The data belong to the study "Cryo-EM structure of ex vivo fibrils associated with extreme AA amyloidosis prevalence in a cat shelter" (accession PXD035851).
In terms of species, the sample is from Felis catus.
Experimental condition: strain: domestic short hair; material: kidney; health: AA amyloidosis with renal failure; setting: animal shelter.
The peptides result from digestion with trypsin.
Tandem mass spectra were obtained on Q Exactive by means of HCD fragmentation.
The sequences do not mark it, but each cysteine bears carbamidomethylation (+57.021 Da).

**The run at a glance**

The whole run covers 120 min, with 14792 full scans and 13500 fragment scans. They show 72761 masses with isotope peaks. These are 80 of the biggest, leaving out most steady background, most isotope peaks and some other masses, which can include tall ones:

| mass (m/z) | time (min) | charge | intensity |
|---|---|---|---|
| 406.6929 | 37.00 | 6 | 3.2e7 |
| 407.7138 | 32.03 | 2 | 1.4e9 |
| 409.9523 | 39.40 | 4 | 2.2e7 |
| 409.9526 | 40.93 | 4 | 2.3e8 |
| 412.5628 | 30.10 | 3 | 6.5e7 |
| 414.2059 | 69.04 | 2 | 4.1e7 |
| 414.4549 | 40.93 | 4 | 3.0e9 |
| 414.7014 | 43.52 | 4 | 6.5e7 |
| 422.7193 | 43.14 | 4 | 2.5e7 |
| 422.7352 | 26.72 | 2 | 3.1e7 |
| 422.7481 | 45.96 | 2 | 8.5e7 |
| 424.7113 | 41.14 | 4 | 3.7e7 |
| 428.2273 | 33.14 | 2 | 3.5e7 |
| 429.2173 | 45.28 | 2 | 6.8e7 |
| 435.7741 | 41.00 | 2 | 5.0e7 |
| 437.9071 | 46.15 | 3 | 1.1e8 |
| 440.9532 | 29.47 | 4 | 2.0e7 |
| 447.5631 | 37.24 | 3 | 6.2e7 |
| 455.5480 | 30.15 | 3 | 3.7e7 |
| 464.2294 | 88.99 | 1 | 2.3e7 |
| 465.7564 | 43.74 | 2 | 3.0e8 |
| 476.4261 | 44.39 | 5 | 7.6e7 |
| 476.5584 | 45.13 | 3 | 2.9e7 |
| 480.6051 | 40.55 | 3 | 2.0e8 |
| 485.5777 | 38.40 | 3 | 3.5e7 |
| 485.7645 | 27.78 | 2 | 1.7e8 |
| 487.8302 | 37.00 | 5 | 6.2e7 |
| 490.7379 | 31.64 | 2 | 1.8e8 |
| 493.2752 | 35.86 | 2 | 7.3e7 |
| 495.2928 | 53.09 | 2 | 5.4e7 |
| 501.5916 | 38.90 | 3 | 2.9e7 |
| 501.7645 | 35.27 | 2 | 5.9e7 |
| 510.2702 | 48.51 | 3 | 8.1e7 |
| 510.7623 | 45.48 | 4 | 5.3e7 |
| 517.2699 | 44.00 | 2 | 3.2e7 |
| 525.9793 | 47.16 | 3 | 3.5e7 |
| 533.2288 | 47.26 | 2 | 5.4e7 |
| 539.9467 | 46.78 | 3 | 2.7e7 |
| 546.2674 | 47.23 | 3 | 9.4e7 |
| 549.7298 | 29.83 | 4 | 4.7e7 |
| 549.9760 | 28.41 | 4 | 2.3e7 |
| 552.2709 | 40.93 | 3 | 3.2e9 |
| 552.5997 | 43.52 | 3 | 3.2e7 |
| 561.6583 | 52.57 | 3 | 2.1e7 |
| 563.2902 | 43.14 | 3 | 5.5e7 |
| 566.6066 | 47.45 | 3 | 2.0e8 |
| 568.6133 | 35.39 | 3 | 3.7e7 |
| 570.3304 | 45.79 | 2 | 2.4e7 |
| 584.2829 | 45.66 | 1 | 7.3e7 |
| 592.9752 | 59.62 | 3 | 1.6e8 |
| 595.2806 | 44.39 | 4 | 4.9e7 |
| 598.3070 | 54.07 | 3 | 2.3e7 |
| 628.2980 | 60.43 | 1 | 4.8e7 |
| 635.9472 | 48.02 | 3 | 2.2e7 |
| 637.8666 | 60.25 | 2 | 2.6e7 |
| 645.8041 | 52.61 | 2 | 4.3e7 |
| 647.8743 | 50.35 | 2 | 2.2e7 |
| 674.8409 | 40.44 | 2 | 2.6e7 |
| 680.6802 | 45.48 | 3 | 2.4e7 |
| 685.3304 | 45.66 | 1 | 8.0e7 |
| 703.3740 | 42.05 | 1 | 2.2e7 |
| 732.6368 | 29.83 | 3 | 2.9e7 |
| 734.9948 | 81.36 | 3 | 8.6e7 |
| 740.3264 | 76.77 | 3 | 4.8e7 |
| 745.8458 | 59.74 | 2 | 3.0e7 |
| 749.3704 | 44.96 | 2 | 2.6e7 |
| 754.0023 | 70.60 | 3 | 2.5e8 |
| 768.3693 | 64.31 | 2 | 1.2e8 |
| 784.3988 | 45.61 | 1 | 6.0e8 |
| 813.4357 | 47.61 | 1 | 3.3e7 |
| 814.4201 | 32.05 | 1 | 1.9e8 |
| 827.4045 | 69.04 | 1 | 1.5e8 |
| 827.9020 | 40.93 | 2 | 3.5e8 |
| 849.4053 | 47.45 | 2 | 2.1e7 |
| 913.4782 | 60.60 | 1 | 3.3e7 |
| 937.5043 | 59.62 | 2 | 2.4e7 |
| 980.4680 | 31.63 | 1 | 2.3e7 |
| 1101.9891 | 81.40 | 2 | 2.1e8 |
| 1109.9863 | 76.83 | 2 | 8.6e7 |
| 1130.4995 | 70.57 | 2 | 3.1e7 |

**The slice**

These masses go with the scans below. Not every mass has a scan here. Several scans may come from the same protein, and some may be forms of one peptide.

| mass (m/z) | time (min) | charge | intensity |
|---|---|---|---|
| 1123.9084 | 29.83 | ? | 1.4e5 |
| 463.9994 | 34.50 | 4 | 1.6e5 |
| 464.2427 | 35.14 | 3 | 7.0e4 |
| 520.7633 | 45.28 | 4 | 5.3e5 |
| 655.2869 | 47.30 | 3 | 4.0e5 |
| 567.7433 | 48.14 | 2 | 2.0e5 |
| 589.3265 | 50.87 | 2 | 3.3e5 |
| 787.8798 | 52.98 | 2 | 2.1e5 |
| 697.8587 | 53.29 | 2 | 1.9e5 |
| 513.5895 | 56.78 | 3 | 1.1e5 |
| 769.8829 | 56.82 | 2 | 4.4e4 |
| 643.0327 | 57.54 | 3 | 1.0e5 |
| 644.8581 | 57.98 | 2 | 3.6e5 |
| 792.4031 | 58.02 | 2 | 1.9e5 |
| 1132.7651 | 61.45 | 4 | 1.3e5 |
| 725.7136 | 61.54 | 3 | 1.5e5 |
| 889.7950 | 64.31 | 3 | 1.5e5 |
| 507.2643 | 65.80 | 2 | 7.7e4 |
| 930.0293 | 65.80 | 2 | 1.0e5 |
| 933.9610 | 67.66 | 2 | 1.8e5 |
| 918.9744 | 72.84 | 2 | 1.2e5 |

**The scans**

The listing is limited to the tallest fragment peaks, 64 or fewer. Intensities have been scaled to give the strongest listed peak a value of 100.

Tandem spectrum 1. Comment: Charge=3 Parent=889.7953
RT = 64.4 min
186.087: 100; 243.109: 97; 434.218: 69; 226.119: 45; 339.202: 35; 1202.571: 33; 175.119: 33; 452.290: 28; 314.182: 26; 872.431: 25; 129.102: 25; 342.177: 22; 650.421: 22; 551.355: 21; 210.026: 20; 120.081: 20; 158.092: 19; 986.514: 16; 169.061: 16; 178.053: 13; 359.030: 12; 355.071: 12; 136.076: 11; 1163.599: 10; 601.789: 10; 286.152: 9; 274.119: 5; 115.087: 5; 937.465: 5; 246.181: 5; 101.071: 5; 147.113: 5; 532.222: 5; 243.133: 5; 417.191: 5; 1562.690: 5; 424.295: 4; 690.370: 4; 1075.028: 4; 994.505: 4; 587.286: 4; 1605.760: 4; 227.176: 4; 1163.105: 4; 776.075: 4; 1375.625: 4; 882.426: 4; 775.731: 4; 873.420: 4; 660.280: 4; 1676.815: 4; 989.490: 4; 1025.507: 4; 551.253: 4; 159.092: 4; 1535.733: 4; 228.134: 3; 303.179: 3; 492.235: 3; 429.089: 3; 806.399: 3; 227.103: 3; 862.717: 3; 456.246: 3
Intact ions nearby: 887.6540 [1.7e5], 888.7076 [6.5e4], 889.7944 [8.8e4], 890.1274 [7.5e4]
Best candidate: NAGVPQILVVITSGDPHYDVSEEVK as its M+1 isotope
Reliability: 0.90
Next best: n/a
Protein: VWFA domain-containing protein (COL6A6, A0ABI7ZNB0)
Peaks accounted for: imm. Q 101.07, y1-H2O 129.10, imm. Y 136.08, y1 147.11, a2 158.09, b2-NH3 169.06, b2 186.09, int(AGV) 228.13, b3 243.11, y2 246.18, a4 314.18, int(PQI) 339.20, b4 342.18, int(PQIL) 452.29, int(PQILV) 551.36, y10²⁺ 601.79, int(PQILVV) 650.42, y6 690.37, y17²⁺ 937.47, y21²⁺ 1163.11, y21²⁺+i 1163.60, y10 1202.57, y14 1562.69

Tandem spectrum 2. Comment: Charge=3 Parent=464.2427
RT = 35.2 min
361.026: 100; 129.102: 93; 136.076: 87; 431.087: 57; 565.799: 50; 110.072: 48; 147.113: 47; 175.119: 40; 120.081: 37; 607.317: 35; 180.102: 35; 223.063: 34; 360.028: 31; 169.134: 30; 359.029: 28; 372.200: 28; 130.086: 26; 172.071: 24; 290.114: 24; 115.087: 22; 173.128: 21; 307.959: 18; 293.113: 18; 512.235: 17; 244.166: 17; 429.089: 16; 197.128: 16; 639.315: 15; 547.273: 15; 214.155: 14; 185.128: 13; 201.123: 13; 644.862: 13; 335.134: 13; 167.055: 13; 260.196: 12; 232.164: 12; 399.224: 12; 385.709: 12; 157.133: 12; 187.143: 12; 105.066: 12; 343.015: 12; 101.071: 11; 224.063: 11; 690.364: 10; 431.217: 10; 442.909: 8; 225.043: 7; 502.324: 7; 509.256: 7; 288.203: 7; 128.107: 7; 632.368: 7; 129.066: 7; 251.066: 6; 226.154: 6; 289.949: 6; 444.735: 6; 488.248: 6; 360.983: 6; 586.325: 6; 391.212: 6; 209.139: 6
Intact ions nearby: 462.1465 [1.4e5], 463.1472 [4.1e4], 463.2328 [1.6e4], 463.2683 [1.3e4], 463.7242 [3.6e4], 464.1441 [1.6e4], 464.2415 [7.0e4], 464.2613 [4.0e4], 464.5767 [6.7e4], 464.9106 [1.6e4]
Best candidate: IM(+15.99)LENQSDRLR
Reliability: 0.85
Next best: n/a
Protein: VWFA domain-containing protein (COL6A6, A0ABI7ZNB0)
Peaks accounted for: imm. Q 101.07, y1 175.12, b2-CH4SO 197.13, y2 288.20, precursor-CH4SO³⁺ 442.91, y7²⁺ 444.74, y8²⁺ 509.26, y9²⁺ 565.80, y10-CH4SO²⁺ 607.32, y10²⁺ 639.32

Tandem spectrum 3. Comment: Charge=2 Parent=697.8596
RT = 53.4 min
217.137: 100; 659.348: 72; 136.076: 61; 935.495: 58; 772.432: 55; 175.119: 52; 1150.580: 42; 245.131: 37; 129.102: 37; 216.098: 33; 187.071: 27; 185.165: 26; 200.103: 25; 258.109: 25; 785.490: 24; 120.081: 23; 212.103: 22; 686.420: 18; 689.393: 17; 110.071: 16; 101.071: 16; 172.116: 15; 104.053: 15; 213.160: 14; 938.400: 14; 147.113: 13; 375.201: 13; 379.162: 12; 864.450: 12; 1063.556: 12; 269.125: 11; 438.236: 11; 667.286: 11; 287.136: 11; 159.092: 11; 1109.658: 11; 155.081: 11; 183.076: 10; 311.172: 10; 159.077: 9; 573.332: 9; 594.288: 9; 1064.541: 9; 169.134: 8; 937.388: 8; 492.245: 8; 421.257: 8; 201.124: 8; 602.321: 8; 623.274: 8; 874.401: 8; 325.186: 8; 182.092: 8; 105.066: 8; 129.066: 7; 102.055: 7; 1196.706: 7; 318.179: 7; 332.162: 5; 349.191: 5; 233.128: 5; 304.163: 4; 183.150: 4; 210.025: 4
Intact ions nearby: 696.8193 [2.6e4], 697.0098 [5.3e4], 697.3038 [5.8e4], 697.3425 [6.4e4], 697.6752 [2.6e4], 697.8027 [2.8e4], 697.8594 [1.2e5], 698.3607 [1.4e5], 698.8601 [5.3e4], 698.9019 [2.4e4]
Best candidate: MLSQYLGNIAER
Reliability: 0.99
Next best: n/a
Protein: VWFA domain-containing protein (COL6A6, A0ABI7ZNB0)
Peaks accounted for: imm. Q 101.07, imm. E 102.06, imm. M 104.05, imm. Y 136.08, y1 175.12, int(LS) 201.12, int(SQ) 216.10, a2 217.14, b2 245.13, y2-NH3 287.14, y2 304.16, b3 332.16, y3 375.20, int(SQY) 379.16, int(LSQY) 492.25, y5 602.32, b5 623.27, y6 659.35, y7 772.43, y8 935.50, y9 1063.56, y10 1150.58

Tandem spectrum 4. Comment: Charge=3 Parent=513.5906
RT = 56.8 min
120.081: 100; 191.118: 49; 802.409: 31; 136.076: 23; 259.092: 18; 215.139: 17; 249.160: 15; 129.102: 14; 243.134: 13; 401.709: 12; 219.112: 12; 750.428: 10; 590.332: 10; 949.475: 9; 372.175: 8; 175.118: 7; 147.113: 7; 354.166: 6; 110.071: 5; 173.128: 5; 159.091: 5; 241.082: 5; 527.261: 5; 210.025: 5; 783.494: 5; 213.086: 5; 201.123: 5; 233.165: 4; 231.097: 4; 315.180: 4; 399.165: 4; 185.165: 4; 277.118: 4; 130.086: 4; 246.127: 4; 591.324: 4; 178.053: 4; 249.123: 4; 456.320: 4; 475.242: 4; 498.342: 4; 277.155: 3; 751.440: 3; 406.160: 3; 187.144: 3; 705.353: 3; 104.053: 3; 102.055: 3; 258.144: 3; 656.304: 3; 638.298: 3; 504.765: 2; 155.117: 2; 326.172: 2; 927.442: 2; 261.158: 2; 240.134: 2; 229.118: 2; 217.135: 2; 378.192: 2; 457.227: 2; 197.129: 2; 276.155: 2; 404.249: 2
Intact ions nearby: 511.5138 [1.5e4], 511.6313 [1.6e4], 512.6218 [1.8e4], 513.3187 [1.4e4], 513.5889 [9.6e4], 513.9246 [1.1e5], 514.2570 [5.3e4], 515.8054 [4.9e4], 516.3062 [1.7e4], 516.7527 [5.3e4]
Best candidate: AFEELFPDWKEK
Reliability: 0.99
Next best: n/a
Protein: Electron transfer flavoprotein-ubiquinone oxidoreductase (ETFDH, U5Q9M7)
Peaks accounted for: imm. E 102.06, imm. F 120.08, y1-H2O 129.10, y1-NH3 130.09, y1 147.11, imm. W 159.09, a2 191.12, int(PD) 213.09, int(EL-CO) 215.14, b2 219.11, int(EE-CO) 231.10, int(LF-CO) 233.17, int(EE-H2O) 241.08, int(EL) 243.13, int(FE-CO) 249.12, y2-H2O 258.14, int(EE) 259.09, int(LF) 261.16, y2 276.16, int(FE) 277.12, int(WK) 315.18, int(EEL-H2O) 354.17, int(EEL) 372.18, int(PDW) 399.17, y6²⁺ 401.71, y3 404.25, int(FEE) 406.16, y7²⁺ 475.24, int(PDWK) 527.26, y4 590.33, int(PDWKE) 656.30, y5 705.35, y6 802.41, y7 949.48

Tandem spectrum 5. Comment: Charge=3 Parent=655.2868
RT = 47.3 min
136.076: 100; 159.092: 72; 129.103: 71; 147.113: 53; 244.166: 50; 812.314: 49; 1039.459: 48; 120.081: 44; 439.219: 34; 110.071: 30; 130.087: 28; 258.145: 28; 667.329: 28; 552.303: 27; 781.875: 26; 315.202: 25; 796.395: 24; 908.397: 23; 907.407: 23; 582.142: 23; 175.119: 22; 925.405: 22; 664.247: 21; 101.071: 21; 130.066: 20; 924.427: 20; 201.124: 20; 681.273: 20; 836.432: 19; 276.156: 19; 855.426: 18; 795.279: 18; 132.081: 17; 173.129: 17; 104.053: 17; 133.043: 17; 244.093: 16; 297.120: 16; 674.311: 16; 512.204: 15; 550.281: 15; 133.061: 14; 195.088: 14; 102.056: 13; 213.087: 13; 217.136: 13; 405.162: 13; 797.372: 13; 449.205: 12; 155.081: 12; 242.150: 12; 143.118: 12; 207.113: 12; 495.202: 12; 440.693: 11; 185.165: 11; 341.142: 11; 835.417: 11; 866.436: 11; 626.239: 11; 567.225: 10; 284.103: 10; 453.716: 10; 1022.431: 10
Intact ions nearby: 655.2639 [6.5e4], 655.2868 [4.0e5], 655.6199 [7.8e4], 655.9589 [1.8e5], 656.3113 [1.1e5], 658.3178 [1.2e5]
Best candidate: WNGHADMIDQEDLYEK
Reliability: 0.99
Next best: n/a
Protein: Prenylcysteine oxidase 1 (PCYOX1, A0ABI7X930)
Peaks accounted for: imm. Q 101.07, imm. E 102.06, imm. M 104.05, imm. H 110.07, y1-H2O 129.10, y2-NH3²⁺ 130.07, y1-NH3 130.09, imm. Y 136.08, y1 147.11, imm. W 159.09, int(GH) 195.09, int(DQ) 244.09, y2-H2O 258.15, y2 276.16, b2-NH3 284.10, b6²⁺ 341.14, y3 439.22, y7-H2O²⁺ 453.72, b9-NH3²⁺ 512.20, y4 552.30, b6-NH3 664.25, y5 667.33, b6 681.27, b7-NH3 795.28, b7 812.31, y7-NH3 907.41, y7 924.43, b8 925.41, y8 1039.46

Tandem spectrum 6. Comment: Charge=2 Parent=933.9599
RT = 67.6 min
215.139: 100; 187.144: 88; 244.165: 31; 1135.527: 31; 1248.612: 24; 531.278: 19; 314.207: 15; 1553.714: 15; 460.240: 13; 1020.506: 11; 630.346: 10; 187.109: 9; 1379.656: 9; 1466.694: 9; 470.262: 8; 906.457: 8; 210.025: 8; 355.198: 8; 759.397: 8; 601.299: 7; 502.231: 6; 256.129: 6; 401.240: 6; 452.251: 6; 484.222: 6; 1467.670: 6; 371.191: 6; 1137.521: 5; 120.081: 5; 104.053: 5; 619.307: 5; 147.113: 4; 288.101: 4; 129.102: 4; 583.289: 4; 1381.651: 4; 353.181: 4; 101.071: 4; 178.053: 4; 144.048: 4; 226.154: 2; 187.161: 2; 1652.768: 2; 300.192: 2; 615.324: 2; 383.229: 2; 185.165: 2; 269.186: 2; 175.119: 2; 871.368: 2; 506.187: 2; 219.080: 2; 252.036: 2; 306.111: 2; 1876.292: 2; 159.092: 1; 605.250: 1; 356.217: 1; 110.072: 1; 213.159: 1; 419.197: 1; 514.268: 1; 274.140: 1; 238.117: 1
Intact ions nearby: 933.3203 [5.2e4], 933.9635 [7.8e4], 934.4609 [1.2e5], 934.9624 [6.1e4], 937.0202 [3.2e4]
Best candidate: TLVSSMIDNFEVASEPK
Reliability: 0.99
Next best: n/a
Protein: VWFA domain-containing protein (COL6A6, A0ABI7ZNB0)
Peaks accounted for: imm. M 104.05, imm. F 120.08, y1-H2O 129.10, y1 147.11, int(LV-CO) 185.17, int(VS) 187.11, a2 187.14, int(LV) 213.16, b2 215.14, int(SM) 219.08, y2-H2O 226.15, y2 244.17, int(VSS-H2O) 256.13, int(VSS) 274.14, int(SSM-H2O) 288.10, int(LVS) 300.19, int(SSM) 306.11, b3 314.21, y3-H2O 355.20, b4-H2O 383.23, b4 401.24, int(SSMI) 419.20, y4 460.24, b5-H2O 470.26, int(DNFE) 506.19, y5 531.28, b6-H2O 601.30, b6 619.31, y6 630.35, y8 906.46, y9 1020.51, y10 1135.53, y11 1248.61, y12 1379.66, y13 1466.69, y14 1553.71

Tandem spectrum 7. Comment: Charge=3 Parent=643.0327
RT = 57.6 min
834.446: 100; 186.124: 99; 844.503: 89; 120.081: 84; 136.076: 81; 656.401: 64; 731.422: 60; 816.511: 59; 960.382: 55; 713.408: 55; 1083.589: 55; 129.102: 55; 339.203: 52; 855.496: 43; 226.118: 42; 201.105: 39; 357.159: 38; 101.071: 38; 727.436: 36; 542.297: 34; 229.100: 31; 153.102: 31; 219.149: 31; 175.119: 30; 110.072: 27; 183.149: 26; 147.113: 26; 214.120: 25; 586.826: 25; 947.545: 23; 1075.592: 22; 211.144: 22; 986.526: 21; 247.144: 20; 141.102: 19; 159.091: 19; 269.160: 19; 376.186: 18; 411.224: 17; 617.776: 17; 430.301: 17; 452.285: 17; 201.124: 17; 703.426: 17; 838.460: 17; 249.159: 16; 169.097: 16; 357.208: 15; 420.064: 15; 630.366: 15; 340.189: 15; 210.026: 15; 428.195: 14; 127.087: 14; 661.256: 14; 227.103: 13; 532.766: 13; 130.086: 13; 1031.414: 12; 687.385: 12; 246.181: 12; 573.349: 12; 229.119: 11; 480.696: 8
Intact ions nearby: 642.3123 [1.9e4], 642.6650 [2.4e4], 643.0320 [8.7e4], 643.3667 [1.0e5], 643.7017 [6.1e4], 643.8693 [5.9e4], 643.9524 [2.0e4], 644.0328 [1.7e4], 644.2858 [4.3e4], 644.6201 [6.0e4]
Best candidate: RFVGLGTLPMQAPELAVK
Reliability: 0.99
Next best: n/a
Protein: 2-amino-3-carboxymuconate-6-semialdehyde decarboxylase (ACMSD, A0ABI7Y5Y0)
Peaks accounted for: imm. Q 101.07, imm. F 120.08, y1-H2O 129.10, y1-NH3 130.09, y1 147.11, y2 246.18, int(PEL) 340.19, int(PMQ) 357.16, b7-H2O²⁺ 357.21, int(APEL) 411.22, int(PMQA) 428.20, y4 430.30, y10²⁺ 542.30, b5 573.35, b6 630.37, y6 656.40, a7 703.43, b7-H2O 713.41, y7 727.44, b7 731.42, a8 816.51, y8-NH3 838.46, b8 844.50, y8 855.50, y9 986.53, y10 1083.59

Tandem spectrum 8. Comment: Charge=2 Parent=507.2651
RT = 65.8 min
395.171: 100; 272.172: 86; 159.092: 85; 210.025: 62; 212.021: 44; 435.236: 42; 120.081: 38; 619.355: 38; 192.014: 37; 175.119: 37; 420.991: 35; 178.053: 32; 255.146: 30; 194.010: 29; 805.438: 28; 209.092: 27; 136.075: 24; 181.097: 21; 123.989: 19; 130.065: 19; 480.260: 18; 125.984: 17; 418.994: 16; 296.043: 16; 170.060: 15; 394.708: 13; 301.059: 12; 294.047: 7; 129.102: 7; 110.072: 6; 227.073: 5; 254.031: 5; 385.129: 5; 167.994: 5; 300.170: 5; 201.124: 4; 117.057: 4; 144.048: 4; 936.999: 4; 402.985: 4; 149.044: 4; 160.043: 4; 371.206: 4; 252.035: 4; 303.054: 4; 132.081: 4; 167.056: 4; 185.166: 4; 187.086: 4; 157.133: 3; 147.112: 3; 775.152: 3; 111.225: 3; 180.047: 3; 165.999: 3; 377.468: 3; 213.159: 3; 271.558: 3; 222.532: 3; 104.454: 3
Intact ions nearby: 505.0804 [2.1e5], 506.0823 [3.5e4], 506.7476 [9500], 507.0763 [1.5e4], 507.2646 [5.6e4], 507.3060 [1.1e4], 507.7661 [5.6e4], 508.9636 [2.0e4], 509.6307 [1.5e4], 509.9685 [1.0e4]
Best candidate: (-17.03)-QPWLAYPR
Reliability: 0.95
Next best: n/a
Protein: Prenylcysteine oxidase 1 (PCYOX1, A0ABI7X930)
Peaks accounted for: imm. Y 136.08, imm. W 159.09, y1 175.12, a2 181.10, b2 209.09, y2-NH3 255.15, y2 272.17, int(WL) 300.17, int(WLA) 371.21, y6-NH3²⁺ 394.71, b3 395.17, y3 435.24, y5 619.36, y6 805.44

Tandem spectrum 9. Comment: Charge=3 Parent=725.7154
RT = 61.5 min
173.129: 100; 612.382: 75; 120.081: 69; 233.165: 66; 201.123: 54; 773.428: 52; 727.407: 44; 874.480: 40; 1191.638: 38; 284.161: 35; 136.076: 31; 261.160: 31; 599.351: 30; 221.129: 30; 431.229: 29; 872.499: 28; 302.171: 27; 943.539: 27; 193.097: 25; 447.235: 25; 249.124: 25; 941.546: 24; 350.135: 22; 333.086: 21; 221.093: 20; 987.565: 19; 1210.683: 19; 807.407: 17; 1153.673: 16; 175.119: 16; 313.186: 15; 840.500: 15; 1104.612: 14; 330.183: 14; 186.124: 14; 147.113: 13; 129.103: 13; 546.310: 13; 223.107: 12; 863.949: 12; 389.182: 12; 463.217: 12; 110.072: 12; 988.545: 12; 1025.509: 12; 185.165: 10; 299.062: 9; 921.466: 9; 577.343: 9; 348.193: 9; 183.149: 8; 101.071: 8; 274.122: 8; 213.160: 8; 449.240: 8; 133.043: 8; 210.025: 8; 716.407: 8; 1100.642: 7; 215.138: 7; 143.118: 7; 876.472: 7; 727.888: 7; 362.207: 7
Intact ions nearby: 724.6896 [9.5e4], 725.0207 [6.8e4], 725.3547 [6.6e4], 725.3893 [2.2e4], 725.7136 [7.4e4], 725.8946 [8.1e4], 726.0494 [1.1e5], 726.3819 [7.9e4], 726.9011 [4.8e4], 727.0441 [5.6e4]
Best candidate: SITFLCGDAGPLAVGAVVYHK
Reliability: 0.99
Next best: n/a
Protein: Glutathione S-transferase LANCL1 (LANCL1, A0ABI7Z5W9)
Peaks accounted for: imm. H 110.07, imm. F 120.08, y1-H2O 129.10, imm. C(cam) 133.04, imm. Y 136.08, y1 147.11, a2 173.13, b2 201.12, int(IT) 215.14, int(TF-CO) 221.13, int(FL-CO) 233.17, int(TF) 249.12, int(FL) 261.16, int(LC) 274.12, b3-H2O 284.16, b3 302.17, int(CGD) 333.09, int(ITF) 362.21, b4-H2O 431.23, y3 447.24, b4 449.24, y4 546.31, y11²⁺ 577.34, y6 716.41, y7 773.43, y16²⁺ 807.41, y17²⁺ 863.95, y8 872.50, y9 943.54, y11 1153.67, y12 1210.68

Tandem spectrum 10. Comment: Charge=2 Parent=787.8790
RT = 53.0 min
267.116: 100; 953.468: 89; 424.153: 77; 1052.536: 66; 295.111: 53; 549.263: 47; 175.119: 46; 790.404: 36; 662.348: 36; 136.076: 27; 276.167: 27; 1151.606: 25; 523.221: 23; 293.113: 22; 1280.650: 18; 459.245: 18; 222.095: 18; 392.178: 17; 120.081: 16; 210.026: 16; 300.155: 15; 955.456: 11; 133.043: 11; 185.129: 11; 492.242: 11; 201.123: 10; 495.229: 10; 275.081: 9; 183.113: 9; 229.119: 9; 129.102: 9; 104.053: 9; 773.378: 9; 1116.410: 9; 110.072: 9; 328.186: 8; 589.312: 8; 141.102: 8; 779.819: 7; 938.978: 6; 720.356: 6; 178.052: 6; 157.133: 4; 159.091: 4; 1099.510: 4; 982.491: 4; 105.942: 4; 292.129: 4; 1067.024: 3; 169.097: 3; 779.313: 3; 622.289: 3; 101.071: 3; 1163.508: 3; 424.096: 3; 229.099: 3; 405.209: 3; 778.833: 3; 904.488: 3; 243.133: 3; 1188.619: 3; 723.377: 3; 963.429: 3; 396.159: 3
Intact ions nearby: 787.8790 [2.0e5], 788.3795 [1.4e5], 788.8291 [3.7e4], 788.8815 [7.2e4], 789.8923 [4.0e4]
Best candidate: MYEVVYQIGSETR
Reliability: 0.99
Next best: n/a
Protein: Prenylcysteine oxidase 1 (PCYOX1, A0ABI7X930)
Peaks accounted for: imm. Q 101.07, imm. M 104.05, imm. Y 136.08, y1 175.12, int(EV-CO) 201.12, int(EV) 229.12, a2 267.12, y2 276.17, int(YQ) 292.13, int(YE) 293.11, b2 295.11, int(EVV) 328.19, a3 396.16, y3 405.21, b3 424.15, y4 492.24, a4 495.23, b4 523.22, y5 549.26, b5 622.29, y6 662.35, y7-NH3 773.38, y7 790.40, y8 953.47, y9 1052.54, y10 1151.61, y11 1280.65

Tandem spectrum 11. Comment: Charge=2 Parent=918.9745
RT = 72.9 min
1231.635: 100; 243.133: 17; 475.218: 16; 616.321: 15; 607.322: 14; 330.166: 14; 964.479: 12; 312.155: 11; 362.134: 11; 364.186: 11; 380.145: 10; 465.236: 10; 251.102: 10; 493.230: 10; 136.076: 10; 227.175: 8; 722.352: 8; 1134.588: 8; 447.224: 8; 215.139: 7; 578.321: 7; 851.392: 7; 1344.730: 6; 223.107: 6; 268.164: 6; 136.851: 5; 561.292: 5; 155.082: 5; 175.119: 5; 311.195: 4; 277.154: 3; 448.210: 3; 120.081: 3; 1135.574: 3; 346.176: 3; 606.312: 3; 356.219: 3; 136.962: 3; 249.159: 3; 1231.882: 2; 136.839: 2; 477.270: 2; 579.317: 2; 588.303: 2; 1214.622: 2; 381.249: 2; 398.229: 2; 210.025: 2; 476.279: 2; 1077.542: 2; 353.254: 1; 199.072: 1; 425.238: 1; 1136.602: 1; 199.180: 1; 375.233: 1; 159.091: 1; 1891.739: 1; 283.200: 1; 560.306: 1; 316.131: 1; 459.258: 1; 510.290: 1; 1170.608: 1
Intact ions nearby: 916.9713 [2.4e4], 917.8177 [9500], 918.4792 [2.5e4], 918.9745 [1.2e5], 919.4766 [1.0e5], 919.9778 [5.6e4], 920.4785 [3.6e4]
Best candidate: LESYLPGILEDMTSIR
Reliability: 0.99
Next best: n/a
Protein: VWFA domain-containing protein (COL6A6, A0ABI7ZNB0)
Peaks accounted for: imm. Y 136.08, int(PG) 155.08, y1 175.12, int(IL-CO) 199.18, a2 215.14, int(SY-CO) 223.11, int(IL) 227.18, b2 243.13, int(YL-CO) 249.16, int(SY) 251.10, int(LPG) 268.16, int(YL) 277.15, b3-H2O 312.16, b3 330.17, int(SYL-H2O) 346.18, int(ILE) 356.22, int(ESY-H2O) 362.13, int(SYL) 364.19, y3 375.23, int(ESY) 380.15, int(LPGI) 381.25, y4-NH3 459.26, a4 465.24, b4-H2O 475.22, y4 476.28, b4 493.23, int(PGILE) 510.29, a5 578.32, b5-H2O 588.30, b5 606.31, y5 607.32, y11²⁺ 616.32, y6 722.35, y7 851.39, y8 964.48, y10 1134.59, y11 1231.64, y12 1344.73

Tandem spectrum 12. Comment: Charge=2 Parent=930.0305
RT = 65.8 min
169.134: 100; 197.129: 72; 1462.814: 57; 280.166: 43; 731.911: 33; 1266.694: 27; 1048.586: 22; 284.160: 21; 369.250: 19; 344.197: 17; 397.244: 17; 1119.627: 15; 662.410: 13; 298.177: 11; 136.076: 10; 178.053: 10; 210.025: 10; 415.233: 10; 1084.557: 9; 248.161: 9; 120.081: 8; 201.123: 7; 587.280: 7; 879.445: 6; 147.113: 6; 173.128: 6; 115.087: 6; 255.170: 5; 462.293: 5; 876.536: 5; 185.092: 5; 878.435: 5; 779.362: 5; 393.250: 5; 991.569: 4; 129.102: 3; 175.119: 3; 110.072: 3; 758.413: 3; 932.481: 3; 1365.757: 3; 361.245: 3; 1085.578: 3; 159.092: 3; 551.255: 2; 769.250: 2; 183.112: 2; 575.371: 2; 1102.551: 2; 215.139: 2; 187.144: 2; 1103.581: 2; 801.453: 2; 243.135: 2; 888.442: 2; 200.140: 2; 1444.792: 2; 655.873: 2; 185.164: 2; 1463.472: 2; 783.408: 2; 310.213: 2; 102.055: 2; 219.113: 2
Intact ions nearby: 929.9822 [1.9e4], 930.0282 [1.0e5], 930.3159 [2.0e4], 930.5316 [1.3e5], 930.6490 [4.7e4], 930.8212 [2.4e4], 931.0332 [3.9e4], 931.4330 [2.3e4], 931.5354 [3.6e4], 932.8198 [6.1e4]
Best candidate: ISPVPVFAGDTISLTITK
Reliability: 0.99
Next best: n/a
Protein: Fibulin 2 (FBLN2, A0ABI7XDU6)
Peaks accounted for: imm. F 120.08, y1-H2O 129.10, y1 147.11, int(PV-CO) 169.13, a2 173.13, b2-H2O 183.11, int(SP) 185.09, int(TI-CO) 187.14, int(PV) 197.13, b2 201.12, int(TI) 215.14, int(FA) 219.11, y2 248.16, b3-H2O 280.17, int(SPV) 284.16, b3 298.18, int(PVF) 344.20, y3 361.25, a4 369.25, int(PVPV) 393.25, b4 397.24, int(PVFA) 415.23, y4 462.29, y5 575.37, int(PVFAGD) 587.28, y6 662.41, y14²⁺ 731.91, y8 876.54, y9 991.57, y10 1048.59, b11 1084.56, y11 1119.63, y12 1266.69, y13 1365.76, y14-H2O 1444.79, y14 1462.81

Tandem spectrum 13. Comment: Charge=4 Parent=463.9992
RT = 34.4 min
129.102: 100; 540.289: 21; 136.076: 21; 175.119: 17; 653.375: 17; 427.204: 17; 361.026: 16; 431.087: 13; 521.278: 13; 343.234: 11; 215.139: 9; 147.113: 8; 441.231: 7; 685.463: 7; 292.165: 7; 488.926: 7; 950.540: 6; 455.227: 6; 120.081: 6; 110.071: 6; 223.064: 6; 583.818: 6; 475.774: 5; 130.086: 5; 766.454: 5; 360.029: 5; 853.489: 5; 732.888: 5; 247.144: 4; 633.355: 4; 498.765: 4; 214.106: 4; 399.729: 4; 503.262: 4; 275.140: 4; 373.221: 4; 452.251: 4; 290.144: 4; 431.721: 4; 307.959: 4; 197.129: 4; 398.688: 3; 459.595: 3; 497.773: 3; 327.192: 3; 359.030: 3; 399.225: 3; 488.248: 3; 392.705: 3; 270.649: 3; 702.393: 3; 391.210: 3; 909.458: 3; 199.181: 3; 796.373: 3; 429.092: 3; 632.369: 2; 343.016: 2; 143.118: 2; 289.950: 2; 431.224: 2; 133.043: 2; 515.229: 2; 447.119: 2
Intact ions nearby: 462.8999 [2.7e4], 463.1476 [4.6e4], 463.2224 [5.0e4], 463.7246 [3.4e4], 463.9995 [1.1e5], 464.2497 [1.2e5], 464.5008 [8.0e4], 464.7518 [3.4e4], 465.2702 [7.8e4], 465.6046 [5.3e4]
Best candidate: YKPPEKCPSIILHDR
Reliability: 0.99
Next best: n/a
Protein: Prenylcysteine oxidase 1 (PCYOX1, A0ABI7X930)
Peaks accounted for: imm. H 110.07, imm. C(cam) 133.04, imm. Y 136.08, y1 175.12, y3²⁺ 214.11, y4²⁺ 270.65, b2-NH3 275.14, y2 290.14, b2 292.17, y5²⁺ 327.19, y13⁴⁺ 391.21, y3 427.20, int(KPPE) 452.25, y8²⁺ 475.77, y12³⁺ 488.93, int(PEKC) 515.23, y13³⁺ 521.28, y4 540.29, y5 653.38, y12²⁺ 732.89, y6 766.45, y7 853.49, y8 950.54

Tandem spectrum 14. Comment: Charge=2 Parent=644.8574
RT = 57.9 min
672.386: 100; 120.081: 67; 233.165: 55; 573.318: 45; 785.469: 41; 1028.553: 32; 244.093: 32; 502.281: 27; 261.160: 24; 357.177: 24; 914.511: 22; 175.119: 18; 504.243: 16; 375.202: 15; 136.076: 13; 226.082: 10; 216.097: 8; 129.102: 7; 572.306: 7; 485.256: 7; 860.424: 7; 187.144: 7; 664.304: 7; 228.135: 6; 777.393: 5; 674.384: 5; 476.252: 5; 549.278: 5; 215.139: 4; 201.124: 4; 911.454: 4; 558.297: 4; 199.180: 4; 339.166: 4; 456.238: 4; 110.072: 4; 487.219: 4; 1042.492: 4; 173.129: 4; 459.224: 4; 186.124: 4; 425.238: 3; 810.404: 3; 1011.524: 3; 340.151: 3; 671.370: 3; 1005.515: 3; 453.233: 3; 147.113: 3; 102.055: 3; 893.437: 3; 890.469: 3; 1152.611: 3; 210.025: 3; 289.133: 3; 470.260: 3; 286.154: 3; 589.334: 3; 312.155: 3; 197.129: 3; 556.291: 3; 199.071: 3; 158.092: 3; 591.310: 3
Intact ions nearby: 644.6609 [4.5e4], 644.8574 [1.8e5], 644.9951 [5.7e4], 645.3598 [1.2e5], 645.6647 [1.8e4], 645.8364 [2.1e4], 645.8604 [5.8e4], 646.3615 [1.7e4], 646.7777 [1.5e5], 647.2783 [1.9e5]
Best candidate: FLNEIVAPVMR
Reliability: 0.99
Next best: n/a
Protein: Prenylcysteine oxidase 1 (PCYOX1, A0ABI7X930)
Peaks accounted for: imm. E 102.06, imm. F 120.08, y1-NH3 158.09, y1 175.12, int(PV) 197.13, int(NE-CO) 216.10, int(NE-H2O) 226.08, int(LN) 228.14, a2 233.17, int(NE) 244.09, b2 261.16, y2-NH3 289.13, int(LNE-H2O) 339.17, int(LNE) 357.18, b3 375.20, int(LNEI) 470.26, a4 476.25, y4-NH3 485.26, b4-NH3 487.22, y4 502.28, b4 504.24, y5-NH3 556.29, y5 573.32, y6 672.39, y7 785.47, y8 914.51, y9-NH3 1011.52, y9 1028.55

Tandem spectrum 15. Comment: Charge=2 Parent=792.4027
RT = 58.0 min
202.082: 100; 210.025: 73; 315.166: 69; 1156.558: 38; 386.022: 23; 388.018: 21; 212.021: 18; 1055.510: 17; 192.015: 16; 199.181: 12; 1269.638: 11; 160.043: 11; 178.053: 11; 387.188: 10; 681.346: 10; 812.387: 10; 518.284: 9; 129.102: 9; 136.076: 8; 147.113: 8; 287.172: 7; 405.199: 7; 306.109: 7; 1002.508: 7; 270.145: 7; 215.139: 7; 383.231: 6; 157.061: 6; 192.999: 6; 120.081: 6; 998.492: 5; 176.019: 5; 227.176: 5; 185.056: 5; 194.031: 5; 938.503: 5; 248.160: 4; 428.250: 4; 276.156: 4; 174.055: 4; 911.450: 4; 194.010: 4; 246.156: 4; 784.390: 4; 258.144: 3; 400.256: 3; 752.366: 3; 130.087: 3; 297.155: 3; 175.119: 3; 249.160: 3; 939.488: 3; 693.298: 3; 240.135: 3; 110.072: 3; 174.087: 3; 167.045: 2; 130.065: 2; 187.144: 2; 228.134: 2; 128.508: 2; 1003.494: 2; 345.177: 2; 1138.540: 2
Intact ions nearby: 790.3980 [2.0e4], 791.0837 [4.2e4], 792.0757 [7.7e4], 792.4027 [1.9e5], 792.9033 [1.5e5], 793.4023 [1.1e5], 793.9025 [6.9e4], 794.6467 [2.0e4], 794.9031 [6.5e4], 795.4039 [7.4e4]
Best candidate: SNLITGSVMYIEEK
Reliability: 0.99
Next best: n/a
Protein: Prenylcysteine oxidase 1 (PCYOX1, A0ABI7X930)
Peaks accounted for: y1-H2O 129.10, y1-NH3 130.09, imm. Y 136.08, y1 147.11, a2 174.09, b2-NH3 185.06, int(IT-CO) 187.14, int(LI-CO) 199.18, b2 202.08, int(IT) 215.14, int(LI) 227.18, int(NL) 228.13, y2-H2O 258.14, y2 276.16, a3 287.17, b3-H2O 297.16, b3 315.17, int(TGSV) 345.18, y3-H2O 387.19, a4 400.26, y3 405.20, b4 428.25, y4 518.28, y5 681.35, y6 812.39, y7 911.45, y8 998.49, y9 1055.51, y10-H2O 1138.54, y10 1156.56, y11 1269.64

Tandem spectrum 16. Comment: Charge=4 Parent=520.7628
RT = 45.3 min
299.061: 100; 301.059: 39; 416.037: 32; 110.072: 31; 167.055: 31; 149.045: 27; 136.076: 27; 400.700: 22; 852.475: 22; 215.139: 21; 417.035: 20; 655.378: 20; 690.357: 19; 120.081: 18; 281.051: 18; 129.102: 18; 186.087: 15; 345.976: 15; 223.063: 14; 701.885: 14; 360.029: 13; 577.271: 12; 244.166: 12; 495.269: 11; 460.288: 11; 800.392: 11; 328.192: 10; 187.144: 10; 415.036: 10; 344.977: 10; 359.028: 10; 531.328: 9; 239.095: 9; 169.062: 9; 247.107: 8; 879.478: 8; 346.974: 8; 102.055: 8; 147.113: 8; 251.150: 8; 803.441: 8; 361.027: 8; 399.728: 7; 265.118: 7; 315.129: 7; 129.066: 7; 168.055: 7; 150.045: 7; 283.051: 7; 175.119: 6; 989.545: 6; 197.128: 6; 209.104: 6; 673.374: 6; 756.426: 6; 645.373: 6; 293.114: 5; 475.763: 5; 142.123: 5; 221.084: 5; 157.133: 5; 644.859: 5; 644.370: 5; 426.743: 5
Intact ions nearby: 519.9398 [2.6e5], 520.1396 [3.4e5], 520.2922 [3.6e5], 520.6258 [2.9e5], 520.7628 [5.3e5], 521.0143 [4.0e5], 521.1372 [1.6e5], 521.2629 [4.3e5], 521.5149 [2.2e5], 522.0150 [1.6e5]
Best candidate: GQEYEAGGSVIHPLNLHMK
Reliability: 0.90
Next best: n/a
Protein: Prenylcysteine oxidase 1 (PCYOX1, A0ABI7X930)
Peaks accounted for: imm. E 102.06, imm. H 110.07, y1-H2O 129.10, imm. Y 136.08, y1 147.11, b2-NH3 169.06, b2 186.09, b3 315.13, y7²⁺ 426.74, y8²⁺ 495.27, y11²⁺ 644.86, y12²⁺ 673.37, y13²⁺ 701.89, y7 852.48, y8 989.55

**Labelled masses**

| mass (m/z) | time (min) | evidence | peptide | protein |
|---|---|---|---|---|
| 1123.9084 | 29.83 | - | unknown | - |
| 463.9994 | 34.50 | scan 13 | YKPPEKCPSIILHDR | PCYOX1 |
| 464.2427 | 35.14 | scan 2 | IM(+15.99)LENQSDRLR | COL6A6 |
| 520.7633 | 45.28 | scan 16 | GQEYEAGGSVIHPLNLHMK | PCYOX1 |
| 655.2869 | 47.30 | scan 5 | WNGHADMIDQEDLYEK | PCYOX1 |
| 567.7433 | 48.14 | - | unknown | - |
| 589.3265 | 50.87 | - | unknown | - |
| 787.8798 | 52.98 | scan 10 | MYEVVYQIGSETR | PCYOX1 |
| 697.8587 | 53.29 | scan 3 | MLSQYLGNIAER | COL6A6 |
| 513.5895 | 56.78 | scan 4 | AFEELFPDWKEK | ETFDH |
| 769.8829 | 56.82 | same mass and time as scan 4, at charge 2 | AFEELFPDWKEK | ETFDH |
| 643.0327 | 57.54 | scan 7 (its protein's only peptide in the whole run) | RFVGLGTLPMQAPELAVK | ACMSD (rests on one peptide) |
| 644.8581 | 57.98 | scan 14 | FLNEIVAPVMR | PCYOX1 |
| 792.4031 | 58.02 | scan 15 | SNLITGSVMYIEEK | PCYOX1 |
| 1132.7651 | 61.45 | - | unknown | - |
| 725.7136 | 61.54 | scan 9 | SITFLCGDAGPLAVGAVVYHK | LANCL1 |
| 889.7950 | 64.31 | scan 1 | NAGVPQILVVITSGDPHYDVSEEVK as its M+1 isotope | COL6A6 |
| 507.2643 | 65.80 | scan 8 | (-17.03)-QPWLAYPR | PCYOX1 |
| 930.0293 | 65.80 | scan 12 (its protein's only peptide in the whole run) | ISPVPVFAGDTISLTITK | FBLN2 (rests on one peptide) |
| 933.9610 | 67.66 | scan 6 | TLVSSMIDNFEVASEPK | COL6A6 |
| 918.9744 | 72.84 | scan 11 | LESYLPGILEDMTSIR | COL6A6 |

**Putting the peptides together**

- Scans 1, 2, 3, 6 and 11: 5 peptides of VWFA domain-containing protein (COL6A6, A0ABI7ZNB0). These scans cover residues 1100-1124, 1213-1228, 1314-1324, 1369-1380 and 1979-1995 of its 2607 residues.
- Scans 5, 8, 10, 13, 14, 15 and 16: 7 peptides of Prenylcysteine oxidase 1 (PCYOX1, A0ABI7X930). These scans cover residues 131-149, 261-271, 316-329, 341-353, 480-502 and 534-549 of its 554 residues.